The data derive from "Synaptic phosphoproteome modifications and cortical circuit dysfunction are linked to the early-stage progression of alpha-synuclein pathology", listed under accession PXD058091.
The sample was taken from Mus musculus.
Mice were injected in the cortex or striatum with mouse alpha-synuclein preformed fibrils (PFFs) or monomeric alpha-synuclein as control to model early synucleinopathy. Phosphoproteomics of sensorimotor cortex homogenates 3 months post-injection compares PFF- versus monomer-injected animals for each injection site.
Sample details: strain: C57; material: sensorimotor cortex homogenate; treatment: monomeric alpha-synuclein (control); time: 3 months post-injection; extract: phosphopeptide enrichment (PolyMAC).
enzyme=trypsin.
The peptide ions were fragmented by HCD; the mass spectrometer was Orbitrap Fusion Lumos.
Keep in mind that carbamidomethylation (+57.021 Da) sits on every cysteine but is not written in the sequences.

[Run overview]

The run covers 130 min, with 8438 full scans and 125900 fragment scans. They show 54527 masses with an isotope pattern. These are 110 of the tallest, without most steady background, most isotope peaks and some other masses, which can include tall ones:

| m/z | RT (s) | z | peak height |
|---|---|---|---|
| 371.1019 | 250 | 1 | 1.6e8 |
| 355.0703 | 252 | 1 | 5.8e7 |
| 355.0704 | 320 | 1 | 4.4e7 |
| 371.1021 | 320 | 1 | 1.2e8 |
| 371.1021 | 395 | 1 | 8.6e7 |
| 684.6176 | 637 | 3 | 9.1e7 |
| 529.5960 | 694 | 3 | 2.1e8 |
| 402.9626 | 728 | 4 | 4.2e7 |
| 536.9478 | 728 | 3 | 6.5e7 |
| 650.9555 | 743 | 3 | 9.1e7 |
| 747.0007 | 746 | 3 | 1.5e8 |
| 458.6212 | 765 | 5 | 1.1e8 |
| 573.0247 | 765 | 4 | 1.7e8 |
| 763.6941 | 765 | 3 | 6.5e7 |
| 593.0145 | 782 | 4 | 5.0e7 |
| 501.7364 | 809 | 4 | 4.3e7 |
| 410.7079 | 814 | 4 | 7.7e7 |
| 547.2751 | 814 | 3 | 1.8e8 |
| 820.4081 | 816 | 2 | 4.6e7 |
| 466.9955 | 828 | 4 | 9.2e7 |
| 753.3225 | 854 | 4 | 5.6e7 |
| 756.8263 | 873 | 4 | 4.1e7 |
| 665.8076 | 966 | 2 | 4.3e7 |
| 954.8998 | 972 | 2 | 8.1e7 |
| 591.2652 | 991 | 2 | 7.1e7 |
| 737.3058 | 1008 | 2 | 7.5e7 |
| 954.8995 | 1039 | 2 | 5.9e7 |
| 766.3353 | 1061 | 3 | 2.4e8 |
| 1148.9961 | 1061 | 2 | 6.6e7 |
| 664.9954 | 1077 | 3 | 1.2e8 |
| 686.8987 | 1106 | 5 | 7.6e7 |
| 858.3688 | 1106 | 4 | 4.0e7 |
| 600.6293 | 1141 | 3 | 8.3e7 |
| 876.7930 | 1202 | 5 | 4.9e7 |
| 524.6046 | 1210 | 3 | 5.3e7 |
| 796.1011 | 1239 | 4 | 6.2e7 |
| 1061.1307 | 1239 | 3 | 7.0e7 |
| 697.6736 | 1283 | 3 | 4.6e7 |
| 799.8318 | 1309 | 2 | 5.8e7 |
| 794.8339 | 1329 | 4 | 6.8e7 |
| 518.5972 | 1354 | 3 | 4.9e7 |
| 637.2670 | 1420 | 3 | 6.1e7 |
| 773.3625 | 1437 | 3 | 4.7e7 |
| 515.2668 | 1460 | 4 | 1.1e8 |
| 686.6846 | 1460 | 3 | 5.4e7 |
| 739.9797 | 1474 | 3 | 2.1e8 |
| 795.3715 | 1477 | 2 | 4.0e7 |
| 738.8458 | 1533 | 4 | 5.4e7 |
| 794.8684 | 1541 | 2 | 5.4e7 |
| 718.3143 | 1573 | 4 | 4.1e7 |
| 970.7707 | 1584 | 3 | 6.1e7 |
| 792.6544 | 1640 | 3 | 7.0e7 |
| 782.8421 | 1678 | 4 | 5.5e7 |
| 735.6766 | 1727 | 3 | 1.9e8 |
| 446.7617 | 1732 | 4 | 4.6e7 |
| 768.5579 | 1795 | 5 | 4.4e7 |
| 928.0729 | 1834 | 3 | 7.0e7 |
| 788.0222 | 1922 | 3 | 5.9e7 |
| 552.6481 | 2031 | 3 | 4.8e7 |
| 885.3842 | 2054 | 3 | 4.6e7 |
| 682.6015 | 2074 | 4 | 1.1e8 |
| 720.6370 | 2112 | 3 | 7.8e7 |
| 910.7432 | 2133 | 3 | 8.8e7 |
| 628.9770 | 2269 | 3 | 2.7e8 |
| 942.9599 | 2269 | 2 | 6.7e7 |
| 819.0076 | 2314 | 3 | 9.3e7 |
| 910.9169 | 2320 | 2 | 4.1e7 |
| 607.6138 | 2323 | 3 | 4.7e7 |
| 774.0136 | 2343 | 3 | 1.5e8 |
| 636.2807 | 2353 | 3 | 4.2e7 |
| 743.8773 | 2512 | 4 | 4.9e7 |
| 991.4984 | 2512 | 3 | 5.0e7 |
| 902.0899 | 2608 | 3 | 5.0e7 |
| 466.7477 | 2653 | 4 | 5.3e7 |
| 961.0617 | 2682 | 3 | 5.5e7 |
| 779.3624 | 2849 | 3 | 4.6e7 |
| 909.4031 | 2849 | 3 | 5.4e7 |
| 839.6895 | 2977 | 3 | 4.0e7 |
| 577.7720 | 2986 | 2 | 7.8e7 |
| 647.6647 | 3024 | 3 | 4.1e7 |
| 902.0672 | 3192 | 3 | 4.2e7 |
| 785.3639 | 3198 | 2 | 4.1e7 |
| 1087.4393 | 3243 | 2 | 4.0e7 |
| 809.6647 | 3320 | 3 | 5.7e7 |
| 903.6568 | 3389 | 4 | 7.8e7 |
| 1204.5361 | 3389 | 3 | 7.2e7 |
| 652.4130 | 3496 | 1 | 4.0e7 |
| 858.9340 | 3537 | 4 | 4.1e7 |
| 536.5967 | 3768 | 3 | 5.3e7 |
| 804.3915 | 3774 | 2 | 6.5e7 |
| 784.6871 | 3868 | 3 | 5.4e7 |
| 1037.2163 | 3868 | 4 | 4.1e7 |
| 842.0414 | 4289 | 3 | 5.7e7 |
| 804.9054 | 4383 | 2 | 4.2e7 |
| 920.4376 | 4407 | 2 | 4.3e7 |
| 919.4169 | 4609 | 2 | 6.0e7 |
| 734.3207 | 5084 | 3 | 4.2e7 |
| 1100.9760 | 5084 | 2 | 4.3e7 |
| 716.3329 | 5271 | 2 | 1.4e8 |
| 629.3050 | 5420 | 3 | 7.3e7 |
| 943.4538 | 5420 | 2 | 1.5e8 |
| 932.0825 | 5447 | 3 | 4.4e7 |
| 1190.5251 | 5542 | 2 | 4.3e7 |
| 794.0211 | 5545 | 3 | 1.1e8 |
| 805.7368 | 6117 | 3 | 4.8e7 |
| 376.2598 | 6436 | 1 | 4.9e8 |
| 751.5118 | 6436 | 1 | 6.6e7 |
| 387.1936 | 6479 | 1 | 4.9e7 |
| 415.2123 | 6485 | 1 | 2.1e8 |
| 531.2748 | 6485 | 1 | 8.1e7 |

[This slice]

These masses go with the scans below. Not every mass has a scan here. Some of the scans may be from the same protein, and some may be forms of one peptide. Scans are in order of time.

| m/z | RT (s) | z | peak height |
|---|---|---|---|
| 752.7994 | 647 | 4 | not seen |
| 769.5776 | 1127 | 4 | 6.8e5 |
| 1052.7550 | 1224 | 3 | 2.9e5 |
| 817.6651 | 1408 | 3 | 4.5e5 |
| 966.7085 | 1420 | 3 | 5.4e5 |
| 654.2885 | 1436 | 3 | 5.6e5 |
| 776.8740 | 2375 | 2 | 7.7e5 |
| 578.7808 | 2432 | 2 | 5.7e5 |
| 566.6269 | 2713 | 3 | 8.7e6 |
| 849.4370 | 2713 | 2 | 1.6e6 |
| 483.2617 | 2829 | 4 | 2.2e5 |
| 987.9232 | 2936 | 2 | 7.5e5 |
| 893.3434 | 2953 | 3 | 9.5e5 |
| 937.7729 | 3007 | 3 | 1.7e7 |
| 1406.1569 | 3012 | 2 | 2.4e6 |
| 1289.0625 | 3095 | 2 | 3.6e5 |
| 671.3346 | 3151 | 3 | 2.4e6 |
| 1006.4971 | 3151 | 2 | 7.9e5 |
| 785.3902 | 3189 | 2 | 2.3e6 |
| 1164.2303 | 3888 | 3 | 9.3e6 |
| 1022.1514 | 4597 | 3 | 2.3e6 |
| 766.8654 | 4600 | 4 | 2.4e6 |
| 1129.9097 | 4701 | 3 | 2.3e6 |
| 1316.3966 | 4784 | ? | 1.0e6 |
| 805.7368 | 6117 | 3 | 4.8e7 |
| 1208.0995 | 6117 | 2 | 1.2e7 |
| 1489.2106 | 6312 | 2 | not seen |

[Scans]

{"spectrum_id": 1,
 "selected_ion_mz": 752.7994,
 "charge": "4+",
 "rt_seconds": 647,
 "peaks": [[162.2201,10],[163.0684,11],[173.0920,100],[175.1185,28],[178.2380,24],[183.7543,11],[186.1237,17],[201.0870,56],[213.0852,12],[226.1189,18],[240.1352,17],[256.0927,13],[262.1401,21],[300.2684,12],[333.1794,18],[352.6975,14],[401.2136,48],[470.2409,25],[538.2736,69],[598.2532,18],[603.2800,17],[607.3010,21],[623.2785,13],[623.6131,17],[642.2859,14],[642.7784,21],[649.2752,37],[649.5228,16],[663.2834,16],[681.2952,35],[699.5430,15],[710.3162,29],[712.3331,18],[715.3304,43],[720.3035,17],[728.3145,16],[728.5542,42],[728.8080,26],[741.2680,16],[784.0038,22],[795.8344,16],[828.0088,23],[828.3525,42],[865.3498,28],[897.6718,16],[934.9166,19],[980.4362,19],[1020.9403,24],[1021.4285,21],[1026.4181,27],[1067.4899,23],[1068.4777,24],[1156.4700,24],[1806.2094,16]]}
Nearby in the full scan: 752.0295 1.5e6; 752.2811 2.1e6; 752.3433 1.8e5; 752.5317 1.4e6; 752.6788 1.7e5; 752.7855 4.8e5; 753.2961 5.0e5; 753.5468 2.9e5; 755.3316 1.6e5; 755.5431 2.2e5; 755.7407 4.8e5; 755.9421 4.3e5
Interpreted peaks: 262.1401 [y2] | 333.1794 [y3] | 470.2409 [y4] | 607.3010 [y5] | 980.4362 [y9] | 1067.4899 [y10] | 715.3304 [y13(2+)] | 186.1237 [b2] | 741.2680 [b13-98(2+)] | 728.3145 [parent-98(4+)]
Interpretation: KGS(+79.97)LDS(+79.97)DNDDEKDPQHSSNATHHADK [very likely, 90%]
From: Anion exchange protein (Slc4a4, E9Q8N8)

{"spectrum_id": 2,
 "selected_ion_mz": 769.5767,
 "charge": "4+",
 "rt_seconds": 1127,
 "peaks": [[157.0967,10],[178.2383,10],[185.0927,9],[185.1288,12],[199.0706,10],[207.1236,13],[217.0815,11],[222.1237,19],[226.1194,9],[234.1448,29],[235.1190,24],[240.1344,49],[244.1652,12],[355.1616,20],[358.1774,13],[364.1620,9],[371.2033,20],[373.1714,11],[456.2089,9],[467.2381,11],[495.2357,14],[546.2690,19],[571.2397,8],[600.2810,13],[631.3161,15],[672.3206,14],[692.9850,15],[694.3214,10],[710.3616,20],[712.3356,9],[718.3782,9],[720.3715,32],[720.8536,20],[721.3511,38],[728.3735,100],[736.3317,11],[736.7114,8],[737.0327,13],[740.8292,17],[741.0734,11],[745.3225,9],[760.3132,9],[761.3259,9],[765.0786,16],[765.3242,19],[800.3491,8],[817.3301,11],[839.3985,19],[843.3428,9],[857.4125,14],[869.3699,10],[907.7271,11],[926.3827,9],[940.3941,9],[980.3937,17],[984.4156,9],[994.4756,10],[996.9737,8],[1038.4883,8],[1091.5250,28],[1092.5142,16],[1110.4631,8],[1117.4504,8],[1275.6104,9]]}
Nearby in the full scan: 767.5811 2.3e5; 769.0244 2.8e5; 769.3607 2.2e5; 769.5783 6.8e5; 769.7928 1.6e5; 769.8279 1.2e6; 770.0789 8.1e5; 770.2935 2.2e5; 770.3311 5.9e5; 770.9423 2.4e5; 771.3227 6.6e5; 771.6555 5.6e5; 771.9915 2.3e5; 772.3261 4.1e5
Interpreted peaks: 234.1448 [y2] | 371.2033 [y3] | 631.3161 [y5] | 728.3735 [y6] | 857.4125 [y7] | 994.4756 [y8] | 1091.5250 [y9] | 546.2690 [y9(2+)] | 1275.6104 [y11] | 373.1714 [b3] | 710.3616 [y6-18] | 839.3985 [y7-18] | 240.1344 [b2-18] | 355.1616 [b3-18] | 456.2089 [b4-18] | 571.2397 [b5-18] | 765.0786 [parent-18(4+)] | 765.3242 [parent-17(4+)] | 157.0967 [PS-28 internal] | 185.0927 [PS internal] | 199.0706 [DT-18 internal] | 207.1236 [PH-28 internal] | 217.0815 [DT internal] | 226.1194 [QP internal] | 235.1190 [PH internal] | 358.1774 [PPY internal] | 364.1620 [PHE internal] | 495.2357 [PPYH internal]
Interpretation: EKDTDSTGS(+79.97)PDRDGMQPSPHEPPYHSK [toss-up, 60%] or EKDTDS(+79.97)TGSPDRDGMQPSPHEPPYHSK [long shot, 10%] or EKDTDST(+79.97)GSPDRDGMQPSPHEPPYHSK [long shot, 5%] or EKDT(+79.97)DSTGSPDRDGMQPSPHEPPYHSK [long shot, 5%] or anything else [long shot, 20%]
Too few site-determining ions to place the modification firmly.
From: SH3-containing GRB2-like protein 3-interacting protein 1 (Sgip1, Q8VD37)

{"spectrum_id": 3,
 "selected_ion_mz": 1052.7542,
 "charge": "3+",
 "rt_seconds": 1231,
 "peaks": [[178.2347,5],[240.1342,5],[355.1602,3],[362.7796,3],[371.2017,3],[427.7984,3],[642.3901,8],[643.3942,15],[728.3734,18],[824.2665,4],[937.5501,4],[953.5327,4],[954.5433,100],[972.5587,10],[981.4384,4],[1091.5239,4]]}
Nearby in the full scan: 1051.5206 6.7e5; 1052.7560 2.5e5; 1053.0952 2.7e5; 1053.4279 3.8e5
Interpreted peaks: 371.2017 [y3] | 728.3734 [y6] | 1091.5239 [y9] | 240.1342 [b2-18] | 355.1602 [b3-18]
Interpretation: EKDTDSTGS(+79.97)PDRDGMQPS(+79.97)PHEPPYHSK as its M+1 isotope [long shot, 25%] or EKDTDS(+79.97)TGSPDRDGMQPS(+79.97)PHEPPYHSK as its M+1 isotope [long shot, 10%] or EKDT(+79.97)DSTGSPDRDGMQPS(+79.97)PHEPPYHSK as its M+1 isotope [long shot, 5%] or EKDTDST(+79.97)GSPDRDGMQPS(+79.97)PHEPPYHSK as its M+1 isotope [long shot, 5%] or anything else [toss-up, 55%]
Too few site-determining ions to place the modification firmly.
From: SH3-containing GRB2-like protein 3-interacting protein 1 (Sgip1, Q8VD37), if the peptide is right

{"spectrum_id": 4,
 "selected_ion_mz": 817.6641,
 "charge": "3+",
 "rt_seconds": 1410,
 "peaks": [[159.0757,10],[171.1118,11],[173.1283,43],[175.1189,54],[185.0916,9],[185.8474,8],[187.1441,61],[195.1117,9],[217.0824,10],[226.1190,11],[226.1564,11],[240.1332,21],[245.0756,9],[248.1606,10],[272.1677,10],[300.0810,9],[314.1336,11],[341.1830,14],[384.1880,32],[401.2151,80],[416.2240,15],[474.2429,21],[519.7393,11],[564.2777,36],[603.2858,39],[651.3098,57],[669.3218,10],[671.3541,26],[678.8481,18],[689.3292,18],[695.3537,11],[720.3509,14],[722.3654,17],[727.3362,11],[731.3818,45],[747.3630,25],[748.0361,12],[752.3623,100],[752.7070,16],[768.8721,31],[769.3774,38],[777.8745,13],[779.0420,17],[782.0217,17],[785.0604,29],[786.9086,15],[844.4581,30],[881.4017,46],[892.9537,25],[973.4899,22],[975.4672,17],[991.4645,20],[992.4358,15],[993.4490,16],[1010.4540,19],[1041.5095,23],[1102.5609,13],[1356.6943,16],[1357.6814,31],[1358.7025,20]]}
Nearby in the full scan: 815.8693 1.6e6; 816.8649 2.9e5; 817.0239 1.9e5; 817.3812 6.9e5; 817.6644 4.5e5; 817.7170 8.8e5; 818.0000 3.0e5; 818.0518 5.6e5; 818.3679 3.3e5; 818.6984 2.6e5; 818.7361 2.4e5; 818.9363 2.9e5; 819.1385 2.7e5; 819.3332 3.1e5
Interpreted peaks: 175.1189 [y1] | 401.2151 [y3] | 564.2777 [y4] | 651.3098 [y5] | 752.3623 [y6] | 881.4017 [y7] | 1010.4540 [y8] | 384.1880 [y3-17] | 992.4358 [y8-18]
Interpretation: T(+79.97)LQKEADEEDSDEETSYPER [toss-up, 50%] or TLQKEADEEDS(+79.97)DEETSYPER [toss-up, 40%]
Too few site-determining ions to place the modification firmly.
From: Mitochondrial transcription rescue factor 1 (Mtres1, Q9CQF4)

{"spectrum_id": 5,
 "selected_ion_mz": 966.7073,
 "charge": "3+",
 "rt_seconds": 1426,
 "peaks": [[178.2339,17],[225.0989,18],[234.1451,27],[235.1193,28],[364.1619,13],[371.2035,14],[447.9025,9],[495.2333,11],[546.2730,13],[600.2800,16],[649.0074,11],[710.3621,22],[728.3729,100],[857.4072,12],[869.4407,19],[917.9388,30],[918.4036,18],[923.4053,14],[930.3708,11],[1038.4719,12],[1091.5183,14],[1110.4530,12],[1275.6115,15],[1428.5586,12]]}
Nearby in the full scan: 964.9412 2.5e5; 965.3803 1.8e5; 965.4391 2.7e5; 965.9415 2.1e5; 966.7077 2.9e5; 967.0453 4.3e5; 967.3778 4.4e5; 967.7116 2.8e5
Interpreted peaks: 234.1451 [y2] | 371.2035 [y3] | 728.3729 [y6] | 857.4072 [y7] | 1091.5183 [y9] | 1275.6115 [y11] | 710.3621 [y6-18] | 225.0989 [HS internal] | 235.1193 [PH internal] | 364.1619 [PHE internal] | 495.2333 [PPYH internal]
Interpretation: DTDS(+79.97)TGS(+79.97)PDRDGMQPSPHEPPYHSK [long shot, 30%] or DT(+79.97)DSTGS(+79.97)PDRDGMQPSPHEPPYHSK [long shot, 20%] or DTDST(+79.97)GS(+79.97)PDRDGMQPSPHEPPYHSK [long shot, 15%] or DTDS(+79.97)T(+79.97)GSPDRDGMQPSPHEPPYHSK [long shot, 5%] or anything else [long shot, 30%]
Too few site-determining ions to place the modification firmly.
From: SH3-containing GRB2-like protein 3-interacting protein 1 (Sgip1, Q8VD37), if the peptide is right

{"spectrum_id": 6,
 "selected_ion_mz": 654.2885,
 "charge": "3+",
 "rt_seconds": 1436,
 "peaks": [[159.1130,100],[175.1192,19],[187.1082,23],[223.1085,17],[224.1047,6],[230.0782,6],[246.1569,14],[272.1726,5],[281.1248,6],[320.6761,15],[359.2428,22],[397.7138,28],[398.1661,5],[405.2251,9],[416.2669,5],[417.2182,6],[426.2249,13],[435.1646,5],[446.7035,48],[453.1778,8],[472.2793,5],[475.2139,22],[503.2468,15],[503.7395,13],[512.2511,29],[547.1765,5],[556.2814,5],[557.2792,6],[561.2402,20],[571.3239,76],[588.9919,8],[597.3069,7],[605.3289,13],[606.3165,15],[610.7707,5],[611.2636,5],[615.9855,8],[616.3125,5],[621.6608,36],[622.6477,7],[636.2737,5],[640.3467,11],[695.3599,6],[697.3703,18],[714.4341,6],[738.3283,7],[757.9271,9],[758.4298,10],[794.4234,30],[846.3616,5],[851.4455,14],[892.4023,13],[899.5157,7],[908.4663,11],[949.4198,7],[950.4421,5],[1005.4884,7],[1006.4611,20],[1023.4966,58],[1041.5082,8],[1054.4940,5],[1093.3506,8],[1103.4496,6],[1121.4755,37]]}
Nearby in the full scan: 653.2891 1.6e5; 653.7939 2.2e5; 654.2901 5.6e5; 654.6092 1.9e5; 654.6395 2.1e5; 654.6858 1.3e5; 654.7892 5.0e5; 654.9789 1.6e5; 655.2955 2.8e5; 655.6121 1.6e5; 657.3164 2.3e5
Interpreted peaks: 175.1192 [y1] | 246.1569 [y2] | 359.2428 [y3] | 571.3239 [y5] | 738.3283 [y6] | 892.4023 [y8] | 446.7035 [y8(2+)] | 949.4198 [y9] | 475.2139 [y9(2+)] | 640.3467 [y6-98] | 320.6761 [y6-98(2+)] | 697.3703 [y7-98] | 794.4234 [y8-98] | 397.7138 [y8-98(2+)] | 851.4455 [y9-98] | 426.2249 [y9-98(2+)] | 908.4663 [y10-98] | 1103.4496 [y11-17]
Interpretation: (+42.01)-GRYRS(+79.97)VNGGPGS(+79.97)PDLAR [likely, 75%] or (+42.01)-GRY(+79.97)RSVNGGPGS(+79.97)PDLAR [long shot, 20%]
Too few site-determining ions to place the modification firmly.
From: Protocadherin 7 (Pcdh7, A0A0A6YY83)

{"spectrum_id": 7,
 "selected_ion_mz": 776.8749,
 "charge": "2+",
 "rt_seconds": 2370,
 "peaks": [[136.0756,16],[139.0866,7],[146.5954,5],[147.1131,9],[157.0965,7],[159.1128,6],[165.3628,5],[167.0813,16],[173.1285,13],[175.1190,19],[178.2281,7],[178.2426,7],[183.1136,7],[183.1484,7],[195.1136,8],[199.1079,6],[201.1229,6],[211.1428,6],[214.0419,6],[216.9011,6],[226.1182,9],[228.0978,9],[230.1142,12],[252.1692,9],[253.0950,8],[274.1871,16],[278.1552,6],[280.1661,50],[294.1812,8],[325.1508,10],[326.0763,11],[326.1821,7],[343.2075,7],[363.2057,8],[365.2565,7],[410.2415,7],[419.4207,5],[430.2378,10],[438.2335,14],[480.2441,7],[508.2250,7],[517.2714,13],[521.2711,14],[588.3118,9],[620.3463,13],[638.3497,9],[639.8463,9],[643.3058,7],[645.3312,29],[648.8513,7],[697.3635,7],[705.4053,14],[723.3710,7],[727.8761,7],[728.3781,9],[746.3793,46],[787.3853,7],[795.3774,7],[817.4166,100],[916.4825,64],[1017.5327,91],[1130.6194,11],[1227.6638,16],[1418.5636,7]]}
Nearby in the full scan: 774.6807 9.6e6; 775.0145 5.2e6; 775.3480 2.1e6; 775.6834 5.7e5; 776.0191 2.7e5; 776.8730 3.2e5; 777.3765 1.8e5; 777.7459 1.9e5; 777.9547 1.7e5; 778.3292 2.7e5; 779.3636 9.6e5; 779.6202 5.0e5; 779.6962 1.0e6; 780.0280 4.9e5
Interpreted peaks: 175.1190 [y1] | 343.2075 [y3] | 430.2378 [y4] | 517.2714 [y5] | 588.3118 [y6] | 645.3312 [y7] | 746.3793 [y8] | 817.4166 [y9] | 916.4825 [y10] | 1017.5327 [y11] | 1130.6194 [y12] | 1227.6638 [y13] | 326.0763 [b3] | 326.1821 [y3-17] | 728.3781 [y8-18] | 648.8513 [y14-98(2+)] | 228.0978 [b3-98] | 325.1508 [b4-98] | 438.2335 [b5-98] | 638.3497 [b7-98] | 727.8761 [parent-98(2+)] | 173.1285 [TV-28 internal] | 183.1136 [TV-18 internal] | 183.1484 [PL-28 internal] | 201.1229 [TV internal] | 211.1428 [PL internal] | 230.1142 [ATG internal]
Interpretation: TGS(+79.97)PLTVATGASSPAR [very likely, 95%]
From: a variant or close relative of SH3-containing GRB2-like protein 3-interacting protein 1 (Sgip1, Q8VD37)

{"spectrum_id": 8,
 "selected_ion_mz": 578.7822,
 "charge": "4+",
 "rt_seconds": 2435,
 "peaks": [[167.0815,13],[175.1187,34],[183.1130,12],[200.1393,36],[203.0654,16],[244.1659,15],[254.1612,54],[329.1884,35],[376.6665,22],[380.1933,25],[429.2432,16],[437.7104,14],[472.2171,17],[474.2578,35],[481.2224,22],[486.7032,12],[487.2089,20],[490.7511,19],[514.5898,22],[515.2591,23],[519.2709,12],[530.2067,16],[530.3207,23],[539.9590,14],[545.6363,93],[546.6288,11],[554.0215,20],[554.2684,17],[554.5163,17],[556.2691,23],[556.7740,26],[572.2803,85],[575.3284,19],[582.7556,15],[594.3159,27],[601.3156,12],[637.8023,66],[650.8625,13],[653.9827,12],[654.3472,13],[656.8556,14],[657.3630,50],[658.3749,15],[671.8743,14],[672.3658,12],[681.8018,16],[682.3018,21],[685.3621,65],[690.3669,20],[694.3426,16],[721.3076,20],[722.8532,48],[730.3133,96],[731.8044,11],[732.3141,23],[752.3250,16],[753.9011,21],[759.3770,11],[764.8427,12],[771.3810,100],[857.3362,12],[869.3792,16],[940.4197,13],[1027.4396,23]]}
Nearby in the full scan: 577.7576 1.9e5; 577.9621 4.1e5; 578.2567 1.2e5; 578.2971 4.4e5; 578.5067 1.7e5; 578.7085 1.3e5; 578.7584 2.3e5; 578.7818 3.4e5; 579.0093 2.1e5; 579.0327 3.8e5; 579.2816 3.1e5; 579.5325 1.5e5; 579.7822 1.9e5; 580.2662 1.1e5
Interpreted peaks: 429.2432 [y7(2+)] | 594.3159 [y10(2+)] | 650.8625 [y11(2+)] | 329.1884 [b3] | 940.4197 [y16-17(2+)] | 685.3621 [b7-98] | 200.1393 [a2]
Interpretation: NLTSSS(+79.97)LNDISDKPEKDQLK [long shot, 30%] or NLTSS(+79.97)SLNDISDKPEKDQLK [long shot, 20%] or NLTS(+79.97)SSLNDISDKPEKDQLK [long shot, 15%] or NLT(+79.97)SSSLNDISDKPEKDQLK [long shot, 5%] or anything else [long shot, 30%]
Too few site-determining ions to place the modification firmly.
From: Anion exchange protein (Slc4a4, E9Q8N8), if the peptide is right

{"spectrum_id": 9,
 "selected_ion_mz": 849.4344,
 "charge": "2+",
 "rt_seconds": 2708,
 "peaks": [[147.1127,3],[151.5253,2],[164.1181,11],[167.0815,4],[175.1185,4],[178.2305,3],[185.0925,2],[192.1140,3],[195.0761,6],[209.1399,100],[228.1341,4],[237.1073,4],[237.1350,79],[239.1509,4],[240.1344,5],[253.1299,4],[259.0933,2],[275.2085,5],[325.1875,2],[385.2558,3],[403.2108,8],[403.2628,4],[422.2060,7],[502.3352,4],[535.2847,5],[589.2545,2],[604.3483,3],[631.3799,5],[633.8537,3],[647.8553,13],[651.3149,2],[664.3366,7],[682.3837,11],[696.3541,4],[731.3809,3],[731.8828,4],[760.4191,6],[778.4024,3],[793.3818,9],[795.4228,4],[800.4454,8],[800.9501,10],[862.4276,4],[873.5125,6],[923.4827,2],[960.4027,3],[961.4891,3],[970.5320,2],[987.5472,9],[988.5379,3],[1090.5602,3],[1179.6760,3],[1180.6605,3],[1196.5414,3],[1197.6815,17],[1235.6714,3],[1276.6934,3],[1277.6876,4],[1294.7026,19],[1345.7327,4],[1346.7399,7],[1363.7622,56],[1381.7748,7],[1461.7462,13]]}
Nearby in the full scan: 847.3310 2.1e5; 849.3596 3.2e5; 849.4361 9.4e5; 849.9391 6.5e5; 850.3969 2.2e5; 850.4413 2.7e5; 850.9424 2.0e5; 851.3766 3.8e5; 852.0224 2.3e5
Interpreted peaks: 147.1127 [y1] | 275.2085 [y2] | 403.2628 [y3] | 502.3352 [y4] | 631.3799 [y5] | 760.4191 [y6] | 873.5125 [y7] | 987.5472 [y8] | 1197.6815 [y10] | 1461.7462 [y12] | 731.3809 [y12(2+)] | 237.1350 [b2] | 1196.5414 [b10] | 385.2558 [y3-18] | 970.5320 [y8-17] | 1179.6760 [y10-18] | 1180.6605 [y10-17] | 633.8537 [y11-98(2+)] | 1363.7622 [y12-98] | 682.3837 [y12-98(2+)] | 403.2108 [b4-98] | 209.1399 [a2] | 800.4454 [parent-98(2+)] | 228.1341 [LN internal] | 259.0933 [EE internal] | 325.1875 [PLN internal] | 696.3541 [PLNLEE internal] | 731.8828 [y12(2+)+i] | 800.9501 [parent-98(2+)+i]
Interpretation: HVPS(+79.97)PLNLEEVQKK [near certain, 99%]
From: SH3-containing GRB2-like protein 3-interacting protein 1 (Sgip1, Q8VD37)

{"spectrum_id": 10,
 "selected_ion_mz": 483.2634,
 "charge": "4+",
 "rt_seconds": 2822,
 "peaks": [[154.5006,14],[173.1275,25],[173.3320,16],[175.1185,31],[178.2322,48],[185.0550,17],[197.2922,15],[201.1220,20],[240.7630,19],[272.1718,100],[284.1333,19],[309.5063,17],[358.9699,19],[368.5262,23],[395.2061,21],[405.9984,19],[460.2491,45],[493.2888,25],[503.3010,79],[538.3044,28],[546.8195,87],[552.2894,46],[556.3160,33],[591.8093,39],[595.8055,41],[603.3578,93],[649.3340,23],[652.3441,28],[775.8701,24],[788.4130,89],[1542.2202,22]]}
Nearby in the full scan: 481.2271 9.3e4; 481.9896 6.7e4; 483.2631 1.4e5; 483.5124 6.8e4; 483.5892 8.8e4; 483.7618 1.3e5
Interpreted peaks: 175.1185 [y1] | 272.1718 [y2] | 284.1333 [y4(2+)] | 460.2491 [y7(2+)] | 552.2894 [y9(2+)] | 368.5262 [y9(3+)] | 595.8055 [y10(2+)] | 652.3441 [y11(2+)] | 556.3160 [b6] | 503.3010 [y9-98(2+)] | 546.8195 [y10-98(2+)] | 603.3578 [y11-98(2+)] | 538.3044 [b6-18] | 173.1275 [SI-28 internal] | 201.1220 [SI internal]
Interpretation: ASIGNIALSPSPVRKS(+79.97)PR [very likely, 85%] or anything else [long shot, 15%]
From: SH3-containing GRB2-like protein 3-interacting protein 1 (Sgip1, Q8VD37)

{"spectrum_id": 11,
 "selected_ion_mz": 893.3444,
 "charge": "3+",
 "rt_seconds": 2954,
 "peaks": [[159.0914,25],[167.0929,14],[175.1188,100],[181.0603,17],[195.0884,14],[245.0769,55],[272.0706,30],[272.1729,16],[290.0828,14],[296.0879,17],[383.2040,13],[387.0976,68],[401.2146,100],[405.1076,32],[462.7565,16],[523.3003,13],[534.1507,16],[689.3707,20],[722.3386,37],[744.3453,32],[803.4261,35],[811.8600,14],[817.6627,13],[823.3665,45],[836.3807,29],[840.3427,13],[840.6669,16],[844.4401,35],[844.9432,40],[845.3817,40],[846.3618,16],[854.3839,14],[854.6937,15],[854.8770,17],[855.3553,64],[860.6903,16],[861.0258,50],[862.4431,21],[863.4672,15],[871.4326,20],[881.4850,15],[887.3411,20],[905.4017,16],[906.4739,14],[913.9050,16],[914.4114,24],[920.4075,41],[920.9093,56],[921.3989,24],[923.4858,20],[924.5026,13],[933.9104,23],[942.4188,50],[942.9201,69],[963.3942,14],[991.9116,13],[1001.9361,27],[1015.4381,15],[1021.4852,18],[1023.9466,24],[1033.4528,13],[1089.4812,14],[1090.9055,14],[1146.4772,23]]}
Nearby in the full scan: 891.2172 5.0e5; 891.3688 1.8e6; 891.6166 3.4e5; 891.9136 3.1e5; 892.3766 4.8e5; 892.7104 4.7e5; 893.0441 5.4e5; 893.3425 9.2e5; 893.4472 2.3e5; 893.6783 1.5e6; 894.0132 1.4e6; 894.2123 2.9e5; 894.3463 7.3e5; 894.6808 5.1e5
Interpreted peaks: 175.1188 [y1] | 401.2146 [y3] | 1021.4852 [y8] | 290.0828 [b2] | 405.1076 [b3] | 534.1507 [b4] | 383.2040 [y3-18] | 744.3453 [y12-98(2+)] | 845.3817 [y14-98(2+)] | 913.9050 [y15-98(2+)] | 942.4188 [y16-98(2+)] | 1023.9466 [y17-98(2+)] | 272.0706 [b2-18] | 387.0976 [b3-18] | 860.6903 [parent-98(3+)] | 887.3411 [parent-18(3+)] | 159.0914 [imm(W)] | 914.4114 [y15-98(2+)+i] | 942.9201 [y16-98(2+)+i]
Interpretation: ECDEYGHSDSCWMPVRTS(+79.97)PER [very likely, 85%] or ECDEYGHSDSCWMPVRT(+79.97)SPER [long shot, 10%]
Too few site-determining ions to place the modification firmly.
From: Protocadherin 7 (Pcdh7, A0A0A6YY83)

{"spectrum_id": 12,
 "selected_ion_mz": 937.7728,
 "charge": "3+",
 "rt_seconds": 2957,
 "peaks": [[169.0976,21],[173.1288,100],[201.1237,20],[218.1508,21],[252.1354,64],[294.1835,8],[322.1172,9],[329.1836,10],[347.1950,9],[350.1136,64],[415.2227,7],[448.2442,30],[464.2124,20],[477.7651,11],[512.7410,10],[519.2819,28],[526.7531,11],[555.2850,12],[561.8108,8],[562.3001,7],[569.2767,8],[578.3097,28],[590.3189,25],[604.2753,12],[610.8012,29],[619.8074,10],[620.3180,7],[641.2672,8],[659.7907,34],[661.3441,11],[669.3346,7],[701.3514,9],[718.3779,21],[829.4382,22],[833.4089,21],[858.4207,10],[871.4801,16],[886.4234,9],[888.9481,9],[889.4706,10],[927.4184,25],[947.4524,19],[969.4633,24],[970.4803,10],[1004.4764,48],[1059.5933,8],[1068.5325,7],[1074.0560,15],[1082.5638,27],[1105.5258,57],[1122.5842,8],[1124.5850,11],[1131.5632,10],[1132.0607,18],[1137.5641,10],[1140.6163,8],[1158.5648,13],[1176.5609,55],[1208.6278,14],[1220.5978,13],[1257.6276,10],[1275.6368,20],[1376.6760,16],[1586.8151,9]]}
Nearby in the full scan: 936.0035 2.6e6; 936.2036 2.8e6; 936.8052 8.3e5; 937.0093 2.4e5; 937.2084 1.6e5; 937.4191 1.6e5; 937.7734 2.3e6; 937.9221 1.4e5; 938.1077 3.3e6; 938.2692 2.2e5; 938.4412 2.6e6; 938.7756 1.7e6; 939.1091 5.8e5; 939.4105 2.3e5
Interpreted peaks: 218.1508 [y2] | 347.1950 [y3] | 448.2442 [y4] | 519.2819 [y5] | 590.3189 [y6] | 718.3779 [y7] | 833.4089 [y8] | 947.4524 [y9] | 1004.4764 [y10] | 1105.5258 [y11] | 1176.5609 [y12] | 1275.6368 [y13] | 1376.6760 [y14] | 1586.8151 [y16] | 1131.5632 [y22(2+)] | 201.1237 [b2] | 329.1836 [y3-18] | 701.3514 [y7-17] | 1257.6276 [y13-18] | 1082.5638 [y22-98(2+)] | 669.3346 [b13-98(2+)] | 173.1288 [a2] | 169.0976 [PA internal] | 350.1136 [PAT(+79.97) internal] | 1132.0607 [y22(2+)+i]
Interpretation: TVPAT(+79.97)PPRTGS(+79.97)PLTVATGNDQAATEAK [very likely, 90%] or TVPAT(+79.97)PPRT(+79.97)GSPLTVATGNDQAATEAK [long shot, 5%]
Too few site-determining ions to place the modification firmly.
From: SH3-containing GRB2-like protein 3-interacting protein 1 (Sgip1, Q8VD37)

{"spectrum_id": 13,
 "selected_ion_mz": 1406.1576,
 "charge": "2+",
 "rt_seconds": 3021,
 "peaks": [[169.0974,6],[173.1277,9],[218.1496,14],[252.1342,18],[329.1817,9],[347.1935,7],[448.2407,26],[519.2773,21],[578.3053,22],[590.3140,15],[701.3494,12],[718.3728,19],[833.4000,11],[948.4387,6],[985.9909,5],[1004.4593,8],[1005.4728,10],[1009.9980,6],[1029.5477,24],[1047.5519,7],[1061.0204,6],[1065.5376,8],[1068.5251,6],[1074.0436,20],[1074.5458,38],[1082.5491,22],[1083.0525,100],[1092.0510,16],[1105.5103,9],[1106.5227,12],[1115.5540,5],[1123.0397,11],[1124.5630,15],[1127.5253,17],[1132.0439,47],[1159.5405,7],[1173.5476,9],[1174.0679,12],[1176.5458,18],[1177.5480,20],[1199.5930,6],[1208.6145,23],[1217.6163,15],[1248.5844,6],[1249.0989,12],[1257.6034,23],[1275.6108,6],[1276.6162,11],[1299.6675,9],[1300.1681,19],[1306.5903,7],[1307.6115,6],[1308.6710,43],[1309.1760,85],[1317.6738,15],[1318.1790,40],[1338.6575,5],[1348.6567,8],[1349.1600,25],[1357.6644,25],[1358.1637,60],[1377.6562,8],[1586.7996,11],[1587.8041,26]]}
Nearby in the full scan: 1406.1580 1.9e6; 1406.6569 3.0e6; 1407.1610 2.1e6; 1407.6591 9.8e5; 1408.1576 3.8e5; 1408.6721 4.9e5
Same neutral mass as scan 12, in a different charge state. A modification may sit on another residue here, which would move the fragments between the two sites. The peaks in common include scan 12's y6, y7, y8, y10, y11, y12, y13 and y16.
Interpreted peaks: 218.1496 [y2] | 347.1935 [y3] | 448.2407 [y4] | 519.2773 [y5] | 590.3140 [y6] | 718.3728 [y7] | 833.4000 [y8] | 1004.4593 [y10] | 1105.5103 [y11] | 1176.5458 [y12] | 1275.6108 [y13] | 1586.7996 [y16] | 329.1817 [y3-18] | 701.3494 [y7-17] | 1257.6034 [y13-18] | 1082.5491 [y22-98(2+)] | 1127.5253 [b11-98] | 1248.5844 [b25-98(2+)] | 1177.5480 [y12+i]
Interpretation: T(+79.97)VPATPPRTGS(+79.97)PLTVATGNDQAATEAK [likely, 80%] or T(+79.97)VPATPPRT(+79.97)GSPLTVATGNDQAATEAK [long shot, 5%] or anything else [long shot, 15%]
Too few site-determining ions to place the modification firmly.
From: SH3-containing GRB2-like protein 3-interacting protein 1 (Sgip1, Q8VD37)

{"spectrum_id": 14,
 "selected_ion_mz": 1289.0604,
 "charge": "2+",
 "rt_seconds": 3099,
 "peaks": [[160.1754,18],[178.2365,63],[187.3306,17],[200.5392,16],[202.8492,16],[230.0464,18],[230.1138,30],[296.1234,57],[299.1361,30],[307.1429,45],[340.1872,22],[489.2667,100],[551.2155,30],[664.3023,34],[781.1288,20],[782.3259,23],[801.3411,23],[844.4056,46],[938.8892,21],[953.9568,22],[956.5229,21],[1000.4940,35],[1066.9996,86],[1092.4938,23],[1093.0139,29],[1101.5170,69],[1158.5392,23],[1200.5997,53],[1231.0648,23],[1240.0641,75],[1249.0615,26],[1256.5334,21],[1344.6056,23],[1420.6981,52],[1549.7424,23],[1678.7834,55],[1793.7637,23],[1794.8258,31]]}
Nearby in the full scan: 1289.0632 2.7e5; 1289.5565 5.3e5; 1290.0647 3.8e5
Interpreted peaks: 489.2667 [y5] | 844.4056 [y8] | 1000.4940 [y9] | 1200.5997 [y11] | 1420.6981 [y13] | 1549.7424 [y14] | 1678.7834 [y15] | 953.9568 [y17(2+)] | 1066.9996 [y19(2+)] | 1101.5170 [y20-98(2+)] | 1158.5392 [y21-98(2+)] | 801.3411 [b7-98] | 1240.0641 [parent-98(2+)] | 340.1872 [PEL internal]
Interpretation: YNS(+79.97)PELDEEGYSIRPEEPGSTK [near certain, 99%]
From: SH3-containing GRB2-like protein 3-interacting protein 1 (Sgip1, Q8VD37)

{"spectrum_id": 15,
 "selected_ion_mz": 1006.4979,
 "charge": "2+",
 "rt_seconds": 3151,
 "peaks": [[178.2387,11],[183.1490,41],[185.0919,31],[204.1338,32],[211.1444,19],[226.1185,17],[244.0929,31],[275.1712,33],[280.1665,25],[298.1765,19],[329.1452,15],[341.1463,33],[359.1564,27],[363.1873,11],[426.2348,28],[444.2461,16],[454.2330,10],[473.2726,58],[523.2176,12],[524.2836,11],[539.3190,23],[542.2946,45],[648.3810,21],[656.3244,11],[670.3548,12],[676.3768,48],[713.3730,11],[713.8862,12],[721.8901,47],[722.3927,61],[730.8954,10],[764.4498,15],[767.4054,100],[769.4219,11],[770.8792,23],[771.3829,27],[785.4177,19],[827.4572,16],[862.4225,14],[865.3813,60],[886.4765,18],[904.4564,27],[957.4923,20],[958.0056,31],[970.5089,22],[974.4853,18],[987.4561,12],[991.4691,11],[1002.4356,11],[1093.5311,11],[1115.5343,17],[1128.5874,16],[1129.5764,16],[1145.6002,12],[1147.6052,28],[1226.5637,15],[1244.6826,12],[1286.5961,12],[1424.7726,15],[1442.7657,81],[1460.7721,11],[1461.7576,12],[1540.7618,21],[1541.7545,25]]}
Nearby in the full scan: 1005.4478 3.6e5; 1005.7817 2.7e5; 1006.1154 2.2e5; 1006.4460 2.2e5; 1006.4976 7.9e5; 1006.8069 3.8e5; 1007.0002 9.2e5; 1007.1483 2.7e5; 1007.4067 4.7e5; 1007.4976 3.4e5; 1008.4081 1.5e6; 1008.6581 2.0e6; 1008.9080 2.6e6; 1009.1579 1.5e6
Interpreted peaks: 204.1338 [y2] | 275.1712 [y3] | 473.2726 [y5] | 865.3813 [y8] | 1002.4356 [y9] | 1115.5343 [y10] | 1540.7618 [y14] | 770.8792 [y14(2+)] | 359.1564 [b4] | 769.4219 [b8] | 1147.6052 [b11] | 1244.6826 [b12] | 542.2946 [y6-98] | 670.3548 [y7-98] | 767.4054 [y8-98] | 904.4564 [y9-98] | 1145.6002 [y11-98] | 1226.5637 [y11-17] | 1442.7657 [y14-98] | 721.8901 [y14-98(2+)] | 244.0929 [b3-18] | 341.1463 [b4-18] | 454.2330 [b5-18] | 957.4923 [parent-98(2+)] | 183.1490 [PL-28 internal] | 185.0919 [SP internal] | 211.1444 [PL internal] | 226.1185 [PQ internal] | 280.1665 [SPL-18 internal] | 298.1765 [SPL internal] | 426.2348 [PTVQ internal] | 539.3190 [PTVQL internal] | 676.3768 [PTVQLH internal] | 722.3927 [y14-98(2+)+i] | 771.3829 [y14(2+)+i] | 1541.7545 [y14+i]
Interpretation: SSSPLPTVQLHPQS(+79.97)PTAGK [near certain, 99%]
From: Protocadherin 7 (Pcdh7, A0A0A6YY83)

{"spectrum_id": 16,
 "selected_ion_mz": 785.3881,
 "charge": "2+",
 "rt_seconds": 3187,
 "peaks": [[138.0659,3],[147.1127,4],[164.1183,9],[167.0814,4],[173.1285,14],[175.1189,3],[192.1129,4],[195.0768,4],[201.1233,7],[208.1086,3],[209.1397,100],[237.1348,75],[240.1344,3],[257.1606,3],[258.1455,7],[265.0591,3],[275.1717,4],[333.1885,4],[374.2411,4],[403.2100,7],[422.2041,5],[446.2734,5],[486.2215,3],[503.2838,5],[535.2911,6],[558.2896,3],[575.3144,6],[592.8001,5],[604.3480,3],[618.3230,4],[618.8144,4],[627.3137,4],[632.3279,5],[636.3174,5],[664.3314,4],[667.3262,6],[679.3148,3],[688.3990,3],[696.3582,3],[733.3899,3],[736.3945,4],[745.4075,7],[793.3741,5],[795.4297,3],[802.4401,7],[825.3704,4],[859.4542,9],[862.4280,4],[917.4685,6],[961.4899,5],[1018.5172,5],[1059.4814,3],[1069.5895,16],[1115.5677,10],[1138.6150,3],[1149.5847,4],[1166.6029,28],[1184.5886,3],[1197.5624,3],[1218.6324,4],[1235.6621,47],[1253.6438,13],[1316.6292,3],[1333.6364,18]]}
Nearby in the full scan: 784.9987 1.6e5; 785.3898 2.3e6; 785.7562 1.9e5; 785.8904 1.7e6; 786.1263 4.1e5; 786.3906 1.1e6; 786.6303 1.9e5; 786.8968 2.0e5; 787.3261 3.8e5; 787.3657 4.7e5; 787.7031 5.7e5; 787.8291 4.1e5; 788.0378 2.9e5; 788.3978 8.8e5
Relative to scan 9, the neutral mass is about 128.09 Da lighter. Shared peaks include scan 9's b2 and y1. Moved by the same mass: scan 9's y3 to 275.1717 (y2 here), y4 to 374.2411 (y3 here), y5 to 503.2838 (y4 here), y6 to 632.3279 (y5 here), y7 to 745.4075 (y6 here).
Interpreted peaks: 147.1127 [y1] | 275.1717 [y2] | 374.2411 [y3] | 503.2838 [y4] | 632.3279 [y5] | 745.4075 [y6] | 859.4542 [y7] | 1069.5895 [y9] | 535.2911 [y9(2+)] | 1333.6364 [y11] | 667.3262 [y11(2+)] | 237.1348 [b2] | 825.3704 [b7] | 257.1606 [y2-18] | 258.1455 [y2-17] | 1138.6150 [y10-98] | 1235.6621 [y11-98] | 1316.6292 [y11-17] | 403.2100 [b4-98] | 209.1397 [a2] | 736.3945 [parent-98(2+)] | 265.0591 [PS(+79.97) internal] | 486.2215 [NLEE internal] | 696.3582 [PLNLEE internal]
Interpretation: HVPS(+79.97)PLNLEEVQK [near certain, 99%]
From: SH3-containing GRB2-like protein 3-interacting protein 1 (Sgip1, Q8VD37)

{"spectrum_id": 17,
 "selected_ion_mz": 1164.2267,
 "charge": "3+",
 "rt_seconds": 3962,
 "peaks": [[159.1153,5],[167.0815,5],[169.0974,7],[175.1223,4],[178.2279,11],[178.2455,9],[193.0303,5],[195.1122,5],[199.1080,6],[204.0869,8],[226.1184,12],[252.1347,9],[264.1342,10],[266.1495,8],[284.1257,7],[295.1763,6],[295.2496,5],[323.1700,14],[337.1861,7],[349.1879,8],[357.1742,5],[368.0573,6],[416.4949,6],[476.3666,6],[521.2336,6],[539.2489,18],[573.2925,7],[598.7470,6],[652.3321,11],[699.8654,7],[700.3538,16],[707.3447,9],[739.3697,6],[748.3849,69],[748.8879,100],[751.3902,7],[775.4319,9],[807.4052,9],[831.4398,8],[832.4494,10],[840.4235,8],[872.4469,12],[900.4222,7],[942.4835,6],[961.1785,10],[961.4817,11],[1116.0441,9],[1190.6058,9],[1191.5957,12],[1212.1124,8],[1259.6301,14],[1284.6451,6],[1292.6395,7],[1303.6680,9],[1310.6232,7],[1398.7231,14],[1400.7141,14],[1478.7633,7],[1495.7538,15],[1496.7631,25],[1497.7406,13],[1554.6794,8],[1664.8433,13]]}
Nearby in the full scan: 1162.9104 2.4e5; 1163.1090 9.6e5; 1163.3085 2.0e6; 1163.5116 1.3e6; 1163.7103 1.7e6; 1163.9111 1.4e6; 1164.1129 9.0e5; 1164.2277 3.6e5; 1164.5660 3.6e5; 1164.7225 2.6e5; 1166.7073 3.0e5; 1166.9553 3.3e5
Interpreted peaks: 175.1223 [y1] | 831.4398 [y9] | 1398.7231 [y16] | 699.8654 [y16(2+)] | 1495.7538 [y17] | 748.3849 [y17(2+)] | 357.1742 [b3] | 751.3902 [b7] | 1284.6451 [y15-17] | 1478.7633 [y17-17] | 739.3697 [y17-18(2+)] | 1190.6058 [b12-18] | 1191.5957 [b12-17] | 226.1184 [AGP internal] | 252.1347 [PPG internal] | 266.1495 [PPA internal] | 323.1700 [APPG internal] | 337.1861 [PPAA internal] | 349.1879 [PPGP internal] | 748.8879 [y17(2+)+i] | 832.4494 [y9+i] | 1496.7631 [y17+i]
Interpretation: EQVVTPPAASDIPADS(+79.97)PAPAPPGPTGSAGPPGPPGPR as its M+1 isotope [long shot, 25%] or EQVVT(+79.97)PPAASDIPADSPAPAPPGPTGSAGPPGPPGPR as its M+1 isotope [long shot, 25%] or EQVVTPPAAS(+79.97)DIPADSPAPAPPGPTGSAGPPGPPGPR as its M+1 isotope [long shot, 5%] or anything else [toss-up, 45%]
Too few site-determining ions to place the modification firmly.
From: SH3-containing GRB2-like protein 3-interacting protein 1 (Sgip1, Q8VD37), if the peptide is right

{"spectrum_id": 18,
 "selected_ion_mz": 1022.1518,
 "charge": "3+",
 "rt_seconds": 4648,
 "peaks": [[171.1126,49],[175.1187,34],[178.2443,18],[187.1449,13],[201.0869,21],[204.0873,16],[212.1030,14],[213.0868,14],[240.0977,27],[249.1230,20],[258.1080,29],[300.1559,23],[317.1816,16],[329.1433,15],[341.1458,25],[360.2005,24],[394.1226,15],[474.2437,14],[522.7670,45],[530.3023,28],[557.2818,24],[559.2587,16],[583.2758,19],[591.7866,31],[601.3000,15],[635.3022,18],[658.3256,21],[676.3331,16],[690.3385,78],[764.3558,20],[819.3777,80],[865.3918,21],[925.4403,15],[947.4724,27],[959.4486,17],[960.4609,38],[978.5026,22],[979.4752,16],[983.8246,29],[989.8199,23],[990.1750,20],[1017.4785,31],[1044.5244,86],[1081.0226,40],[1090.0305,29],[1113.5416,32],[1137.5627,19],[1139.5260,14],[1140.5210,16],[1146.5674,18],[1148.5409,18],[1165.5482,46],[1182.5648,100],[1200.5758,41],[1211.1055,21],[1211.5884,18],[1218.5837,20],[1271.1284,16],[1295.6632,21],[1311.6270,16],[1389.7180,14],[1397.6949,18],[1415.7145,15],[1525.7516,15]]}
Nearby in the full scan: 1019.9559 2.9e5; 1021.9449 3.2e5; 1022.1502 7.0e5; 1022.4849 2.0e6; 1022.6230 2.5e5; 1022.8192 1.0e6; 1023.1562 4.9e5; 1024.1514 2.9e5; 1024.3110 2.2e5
Interpreted peaks: 175.1187 [y1] | 360.2005 [y3] | 530.3023 [y5] | 690.3385 [y6] | 819.3777 [y7] | 947.4724 [y8] | 474.2437 [y8(2+)] | 1044.5244 [y9] | 522.7670 [y9(2+)] | 959.4486 [y16(2+)] | 171.1126 [b2] | 300.1559 [b3] | 676.3331 [b6] | 1113.5416 [y10-98] | 557.2818 [y10-98(2+)] | 1200.5758 [y11-98] | 658.3256 [b6-18] | 329.1433 [AEQ internal] | 394.1226 [DDY internal]
Interpretation: VAEQTFIKDDYLETLSS(+79.97)PKECGLGQR [near certain, 98%]
From: SH3-containing GRB2-like protein 3-interacting protein 1 (Sgip1, Q8VD37)

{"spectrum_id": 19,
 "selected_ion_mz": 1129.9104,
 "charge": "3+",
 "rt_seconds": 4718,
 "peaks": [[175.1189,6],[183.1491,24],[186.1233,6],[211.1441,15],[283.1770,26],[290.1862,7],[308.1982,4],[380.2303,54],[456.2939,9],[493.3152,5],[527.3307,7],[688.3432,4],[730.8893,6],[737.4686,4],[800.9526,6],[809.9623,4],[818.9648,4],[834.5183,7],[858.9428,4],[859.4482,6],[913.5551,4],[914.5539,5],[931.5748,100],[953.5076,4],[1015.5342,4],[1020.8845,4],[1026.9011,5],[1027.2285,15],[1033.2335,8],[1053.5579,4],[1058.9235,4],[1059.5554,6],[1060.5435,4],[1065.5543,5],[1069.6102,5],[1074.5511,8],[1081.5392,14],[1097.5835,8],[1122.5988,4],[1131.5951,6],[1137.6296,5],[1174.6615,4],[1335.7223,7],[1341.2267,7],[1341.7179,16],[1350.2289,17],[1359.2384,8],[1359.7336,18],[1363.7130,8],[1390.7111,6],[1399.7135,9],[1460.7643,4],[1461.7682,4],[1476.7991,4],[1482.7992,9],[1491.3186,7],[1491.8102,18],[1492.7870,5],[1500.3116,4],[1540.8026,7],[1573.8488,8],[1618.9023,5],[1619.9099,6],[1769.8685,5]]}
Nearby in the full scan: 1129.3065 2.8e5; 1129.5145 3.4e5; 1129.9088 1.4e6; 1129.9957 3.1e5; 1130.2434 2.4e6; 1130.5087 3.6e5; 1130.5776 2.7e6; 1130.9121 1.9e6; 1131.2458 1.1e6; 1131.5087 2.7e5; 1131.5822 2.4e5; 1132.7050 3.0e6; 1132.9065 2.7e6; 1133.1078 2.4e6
Interpreted peaks: 175.1189 [y1] | 456.2939 [y4] | 527.3307 [y5] | 737.4686 [y7] | 834.5183 [y8] | 931.5748 [y9] | 858.9428 [y16(2+)] | 211.1441 [b2] | 308.1982 [b3] | 493.3152 [b5] | 914.5539 [y9-17] | 1081.5392 [y10-17] | 1174.6615 [y12-98] | 1618.9023 [y16-98] | 809.9623 [y16-98(2+)] | 290.1862 [b3-18] | 1573.8488 [b16-98] | 183.1491 [a2] | 283.1770 [PGK internal] | 380.2303 [PPGK internal] | 859.4482 [y16(2+)+i] | 1619.9099 [y16-98+i]
Interpretation: LPPGKPGVGDVSRPFS(+79.97)PPIHSSS(+79.97)PPPIAPLAR [toss-up, 55%] or LPPGKPGVGDVSRPFS(+79.97)PPIHS(+79.97)SSPPPIAPLAR [long shot, 20%] or LPPGKPGVGDVSRPFS(+79.97)PPIHSS(+79.97)SPPPIAPLAR [long shot, 5%] or LPPGKPGVGDVS(+79.97)RPFSPPIHSSS(+79.97)PPPIAPLAR [long shot, 5%] or anything else [long shot, 15%]
Too few site-determining ions to place the modification firmly.
From: SH3-containing GRB2-like protein 3-interacting protein 1 (Sgip1, Q8VD37)

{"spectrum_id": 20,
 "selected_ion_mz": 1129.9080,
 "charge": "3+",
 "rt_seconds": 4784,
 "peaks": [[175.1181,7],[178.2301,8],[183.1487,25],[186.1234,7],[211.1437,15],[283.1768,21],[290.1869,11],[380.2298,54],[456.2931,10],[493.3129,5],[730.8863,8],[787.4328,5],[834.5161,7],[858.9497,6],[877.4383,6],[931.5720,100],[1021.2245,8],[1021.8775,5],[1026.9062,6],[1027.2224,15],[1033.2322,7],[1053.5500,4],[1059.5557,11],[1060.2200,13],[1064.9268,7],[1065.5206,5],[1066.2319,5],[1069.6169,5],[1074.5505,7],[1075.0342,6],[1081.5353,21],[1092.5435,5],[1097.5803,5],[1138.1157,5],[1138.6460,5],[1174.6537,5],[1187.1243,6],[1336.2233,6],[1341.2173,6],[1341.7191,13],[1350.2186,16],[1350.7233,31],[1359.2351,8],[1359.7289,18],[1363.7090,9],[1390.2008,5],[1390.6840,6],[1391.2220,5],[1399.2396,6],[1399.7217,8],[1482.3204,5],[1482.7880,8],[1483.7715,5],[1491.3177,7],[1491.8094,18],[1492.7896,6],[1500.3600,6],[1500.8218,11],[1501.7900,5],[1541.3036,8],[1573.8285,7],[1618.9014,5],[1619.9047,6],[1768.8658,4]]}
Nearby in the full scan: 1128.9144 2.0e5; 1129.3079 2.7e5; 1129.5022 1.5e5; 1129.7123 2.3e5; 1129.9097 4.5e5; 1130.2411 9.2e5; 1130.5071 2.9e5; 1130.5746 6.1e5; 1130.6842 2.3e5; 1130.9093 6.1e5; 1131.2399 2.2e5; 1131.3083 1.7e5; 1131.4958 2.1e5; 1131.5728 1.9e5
Interpreted peaks: 175.1181 [y1] | 456.2931 [y4] | 834.5161 [y8] | 931.5720 [y9] | 858.9497 [y16(2+)] | 211.1437 [b2] | 493.3129 [b5] | 1768.8658 [b17] | 1081.5353 [y10-17] | 1174.6537 [y12-98] | 1618.9014 [y16-98] | 1390.6840 [y26-18(2+)] | 290.1869 [b3-18] | 1573.8285 [b16-98] | 787.4328 [b16-98(2+)] | 183.1487 [a2] | 283.1768 [PGK internal] | 380.2298 [PPGK internal] | 1619.9047 [y16-98+i]
Interpretation: LPPGKPGVGDVSRPFS(+79.97)PPIHSSS(+79.97)PPPIAPLAR [toss-up, 45%] or LPPGKPGVGDVSRPFS(+79.97)PPIHS(+79.97)SSPPPIAPLAR [long shot, 25%] or LPPGKPGVGDVSRPFS(+79.97)PPIHSS(+79.97)SPPPIAPLAR [long shot, 10%] or LPPGKPGVGDVS(+79.97)RPFSPPIHSSS(+79.97)PPPIAPLAR [long shot, 5%] or anything else [long shot, 15%]
Too few site-determining ions to place the modification firmly.
From: SH3-containing GRB2-like protein 3-interacting protein 1 (Sgip1, Q8VD37)

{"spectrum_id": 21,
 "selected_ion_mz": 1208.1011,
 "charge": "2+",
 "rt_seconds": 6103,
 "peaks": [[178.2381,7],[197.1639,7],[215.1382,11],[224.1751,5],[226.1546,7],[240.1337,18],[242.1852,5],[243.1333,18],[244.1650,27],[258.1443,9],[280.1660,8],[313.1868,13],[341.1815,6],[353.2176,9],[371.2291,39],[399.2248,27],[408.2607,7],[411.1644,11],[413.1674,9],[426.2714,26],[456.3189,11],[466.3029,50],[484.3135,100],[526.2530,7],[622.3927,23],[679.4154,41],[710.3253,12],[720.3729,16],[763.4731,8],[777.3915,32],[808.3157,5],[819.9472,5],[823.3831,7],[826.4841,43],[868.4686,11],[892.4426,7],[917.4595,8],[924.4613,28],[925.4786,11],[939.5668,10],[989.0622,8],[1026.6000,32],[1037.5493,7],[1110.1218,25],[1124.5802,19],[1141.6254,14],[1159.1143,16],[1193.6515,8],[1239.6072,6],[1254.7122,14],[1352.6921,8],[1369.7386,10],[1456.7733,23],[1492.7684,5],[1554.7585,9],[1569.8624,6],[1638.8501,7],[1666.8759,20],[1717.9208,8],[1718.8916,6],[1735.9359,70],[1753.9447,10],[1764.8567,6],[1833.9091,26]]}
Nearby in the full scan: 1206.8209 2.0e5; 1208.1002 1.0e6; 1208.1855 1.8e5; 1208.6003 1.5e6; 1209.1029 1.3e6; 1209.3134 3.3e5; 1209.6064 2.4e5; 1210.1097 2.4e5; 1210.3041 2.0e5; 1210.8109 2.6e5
Interpreted peaks: 244.1650 [y2] | 411.1644 [y3] | 720.3729 [y6] | 777.3915 [y7] | 924.4613 [y8] | 1037.5493 [y9] | 1124.5802 [y10] | 1239.6072 [y11] | 1352.6921 [y12] | 1554.7585 [y14] | 243.1333 [b2] | 371.2291 [b3] | 484.3135 [b4] | 226.1546 [y2-18] | 313.1868 [y3-98] | 426.2714 [y4-98] | 622.3927 [y6-98] | 679.4154 [y7-98] | 826.4841 [y8-98] | 939.5668 [y9-98] | 1026.6000 [y10-98] | 1141.6254 [y11-98] | 1254.7122 [y12-98] | 1369.7386 [y13-98] | 1456.7733 [y14-98] | 1569.8624 [y15-98] | 1833.9091 [y17-98] | 917.4595 [y17-98(2+)] | 353.2176 [b3-18] | 466.3029 [b4-18] | 763.4731 [b7-98] | 1193.6515 [b11-98] | 215.1382 [a2] | 456.3189 [a4] | 1159.1143 [parent-98(2+)] | 240.1337 [EK-18 internal] | 242.1852 [KL internal] | 258.1443 [EK internal]
Interpretation: IEKLPS(+79.97)ISDLDSIFGPVLS(+79.97)PK [near certain, 99%]
From: SH3-containing GRB2-like protein 3-interacting protein 1 (Sgip1, Q8VD37)

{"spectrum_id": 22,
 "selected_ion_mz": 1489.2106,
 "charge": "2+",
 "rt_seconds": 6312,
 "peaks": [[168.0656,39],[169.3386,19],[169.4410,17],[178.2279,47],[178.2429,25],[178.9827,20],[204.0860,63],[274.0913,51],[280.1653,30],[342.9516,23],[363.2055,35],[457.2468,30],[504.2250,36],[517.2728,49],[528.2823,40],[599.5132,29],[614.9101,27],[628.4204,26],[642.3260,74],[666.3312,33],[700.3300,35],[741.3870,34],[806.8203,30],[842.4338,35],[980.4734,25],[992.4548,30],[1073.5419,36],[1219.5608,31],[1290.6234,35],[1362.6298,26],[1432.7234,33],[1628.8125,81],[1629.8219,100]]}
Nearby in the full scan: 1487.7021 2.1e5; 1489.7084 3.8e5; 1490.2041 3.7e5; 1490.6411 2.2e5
Interpreted peaks: 457.2468 [y3] | 528.2823 [y4] | 642.3260 [y5] | 741.3870 [y6] | 842.4338 [y7] | 1290.6234 [y11] | 1432.7234 [y13] | 1628.8125 [y15] | 666.3312 [b7-98] | 1629.8219 [y15+i]
Interpretation: GPS(+79.97)PLTMGAQDTLPVAAAFTETVNAYFK [toss-up, 55%] or GPSPLT(+79.97)MGAQDTLPVAAAFTETVNAYFK [long shot, 20%] or GPSPLTMGAQDT(+79.97)LPVAAAFTETVNAYFK [long shot, 15%]
Too few site-determining ions to place the modification firmly.
From: SH3-containing GRB2-like protein 3-interacting protein 1 (Sgip1, Q8VD37)

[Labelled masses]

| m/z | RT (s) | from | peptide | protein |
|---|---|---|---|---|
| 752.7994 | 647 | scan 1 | KGS(+79.97)LDS(+79.97)DNDDEKDPQHSSNATHHADK | Slc4a4 |
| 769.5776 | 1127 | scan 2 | EKDTDSTGS(+79.97)PDRDGMQPSPHEPPYHSK (site uncertain) | Sgip1 |
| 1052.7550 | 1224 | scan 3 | EKDTDSTGS(+79.97)PDRDGMQPS(+79.97)PHEPPYHSK as its M+1 isotope (only a guess) | Sgip1, if the peptide is right |
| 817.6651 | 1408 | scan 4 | T(+79.97)LQKEADEEDSDEETSYPER (site uncertain) | Mtres1 |
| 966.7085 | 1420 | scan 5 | DTDS(+79.97)TGS(+79.97)PDRDGMQPSPHEPPYHSK (only a guess) | Sgip1, if the peptide is right |
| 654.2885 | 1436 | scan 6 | (+42.01)-GRYRS(+79.97)VNGGPGS(+79.97)PDLAR (site uncertain) | Pcdh7 |
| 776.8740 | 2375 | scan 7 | TGS(+79.97)PLTVATGASSPAR | a variant or close relative of Sgip1 |
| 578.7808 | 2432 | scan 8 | NLTSSS(+79.97)LNDISDKPEKDQLK (only a guess) | Slc4a4, if the peptide is right |
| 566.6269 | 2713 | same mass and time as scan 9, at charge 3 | HVPS(+79.97)PLNLEEVQKK | Sgip1 |
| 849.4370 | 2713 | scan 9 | HVPS(+79.97)PLNLEEVQKK | Sgip1 |
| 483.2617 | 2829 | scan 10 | ASIGNIALSPSPVRKS(+79.97)PR | Sgip1 |
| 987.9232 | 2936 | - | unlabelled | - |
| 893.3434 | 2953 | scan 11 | ECDEYGHSDSCWMPVRTS(+79.97)PER (site uncertain) | Pcdh7 |
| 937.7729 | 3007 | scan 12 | TVPAT(+79.97)PPRTGS(+79.97)PLTVATGNDQAATEAK (site uncertain) | Sgip1 |
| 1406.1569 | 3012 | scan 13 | T(+79.97)VPATPPRTGS(+79.97)PLTVATGNDQAATEAK (site uncertain) | Sgip1 |
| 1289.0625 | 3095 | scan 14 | YNS(+79.97)PELDEEGYSIRPEEPGSTK | Sgip1 |
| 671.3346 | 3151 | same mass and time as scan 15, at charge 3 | SSSPLPTVQLHPQS(+79.97)PTAGK | Pcdh7 |
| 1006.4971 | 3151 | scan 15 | SSSPLPTVQLHPQS(+79.97)PTAGK | Pcdh7 |
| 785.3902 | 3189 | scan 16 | HVPS(+79.97)PLNLEEVQK | Sgip1 |
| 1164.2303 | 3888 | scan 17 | EQVVTPPAASDIPADS(+79.97)PAPAPPGPTGSAGPPGPPGPR as its M+1 isotope (only a guess) | Sgip1, if the peptide is right |
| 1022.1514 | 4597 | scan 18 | VAEQTFIKDDYLETLSS(+79.97)PKECGLGQR | Sgip1 |
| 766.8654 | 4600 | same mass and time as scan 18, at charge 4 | VAEQTFIKDDYLETLSS(+79.97)PKECGLGQR | Sgip1 |
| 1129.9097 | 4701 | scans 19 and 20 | LPPGKPGVGDVSRPFS(+79.97)PPIHSSS(+79.97)PPPIAPLAR (site uncertain) | Sgip1 |
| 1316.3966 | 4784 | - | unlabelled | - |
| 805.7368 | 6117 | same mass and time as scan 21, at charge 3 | IEKLPS(+79.97)ISDLDSIFGPVLS(+79.97)PK | Sgip1 |
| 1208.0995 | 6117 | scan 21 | IEKLPS(+79.97)ISDLDSIFGPVLS(+79.97)PK | Sgip1 |
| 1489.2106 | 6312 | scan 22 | GPS(+79.97)PLTMGAQDTLPVAAAFTETVNAYFK (site uncertain) | Sgip1 |

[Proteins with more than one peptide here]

- Scans 2, 7, 9, 10, 12, 13, 14, 16, 18, 19, 20, 21 and 22: 11 peptides of SH3-containing GRB2-like protein 3-interacting protein 1 (Sgip1, Q8VD37) or of its close relatives. Scans 3, 5 and 17 may belong here too.
- Scans 6, 11 and 15: 3 peptides of Protocadherin 7 (Pcdh7, A0A0A6YY83). These scans cover residues 978-994, 998-1016 and 1147-1167 of its 1255 residues.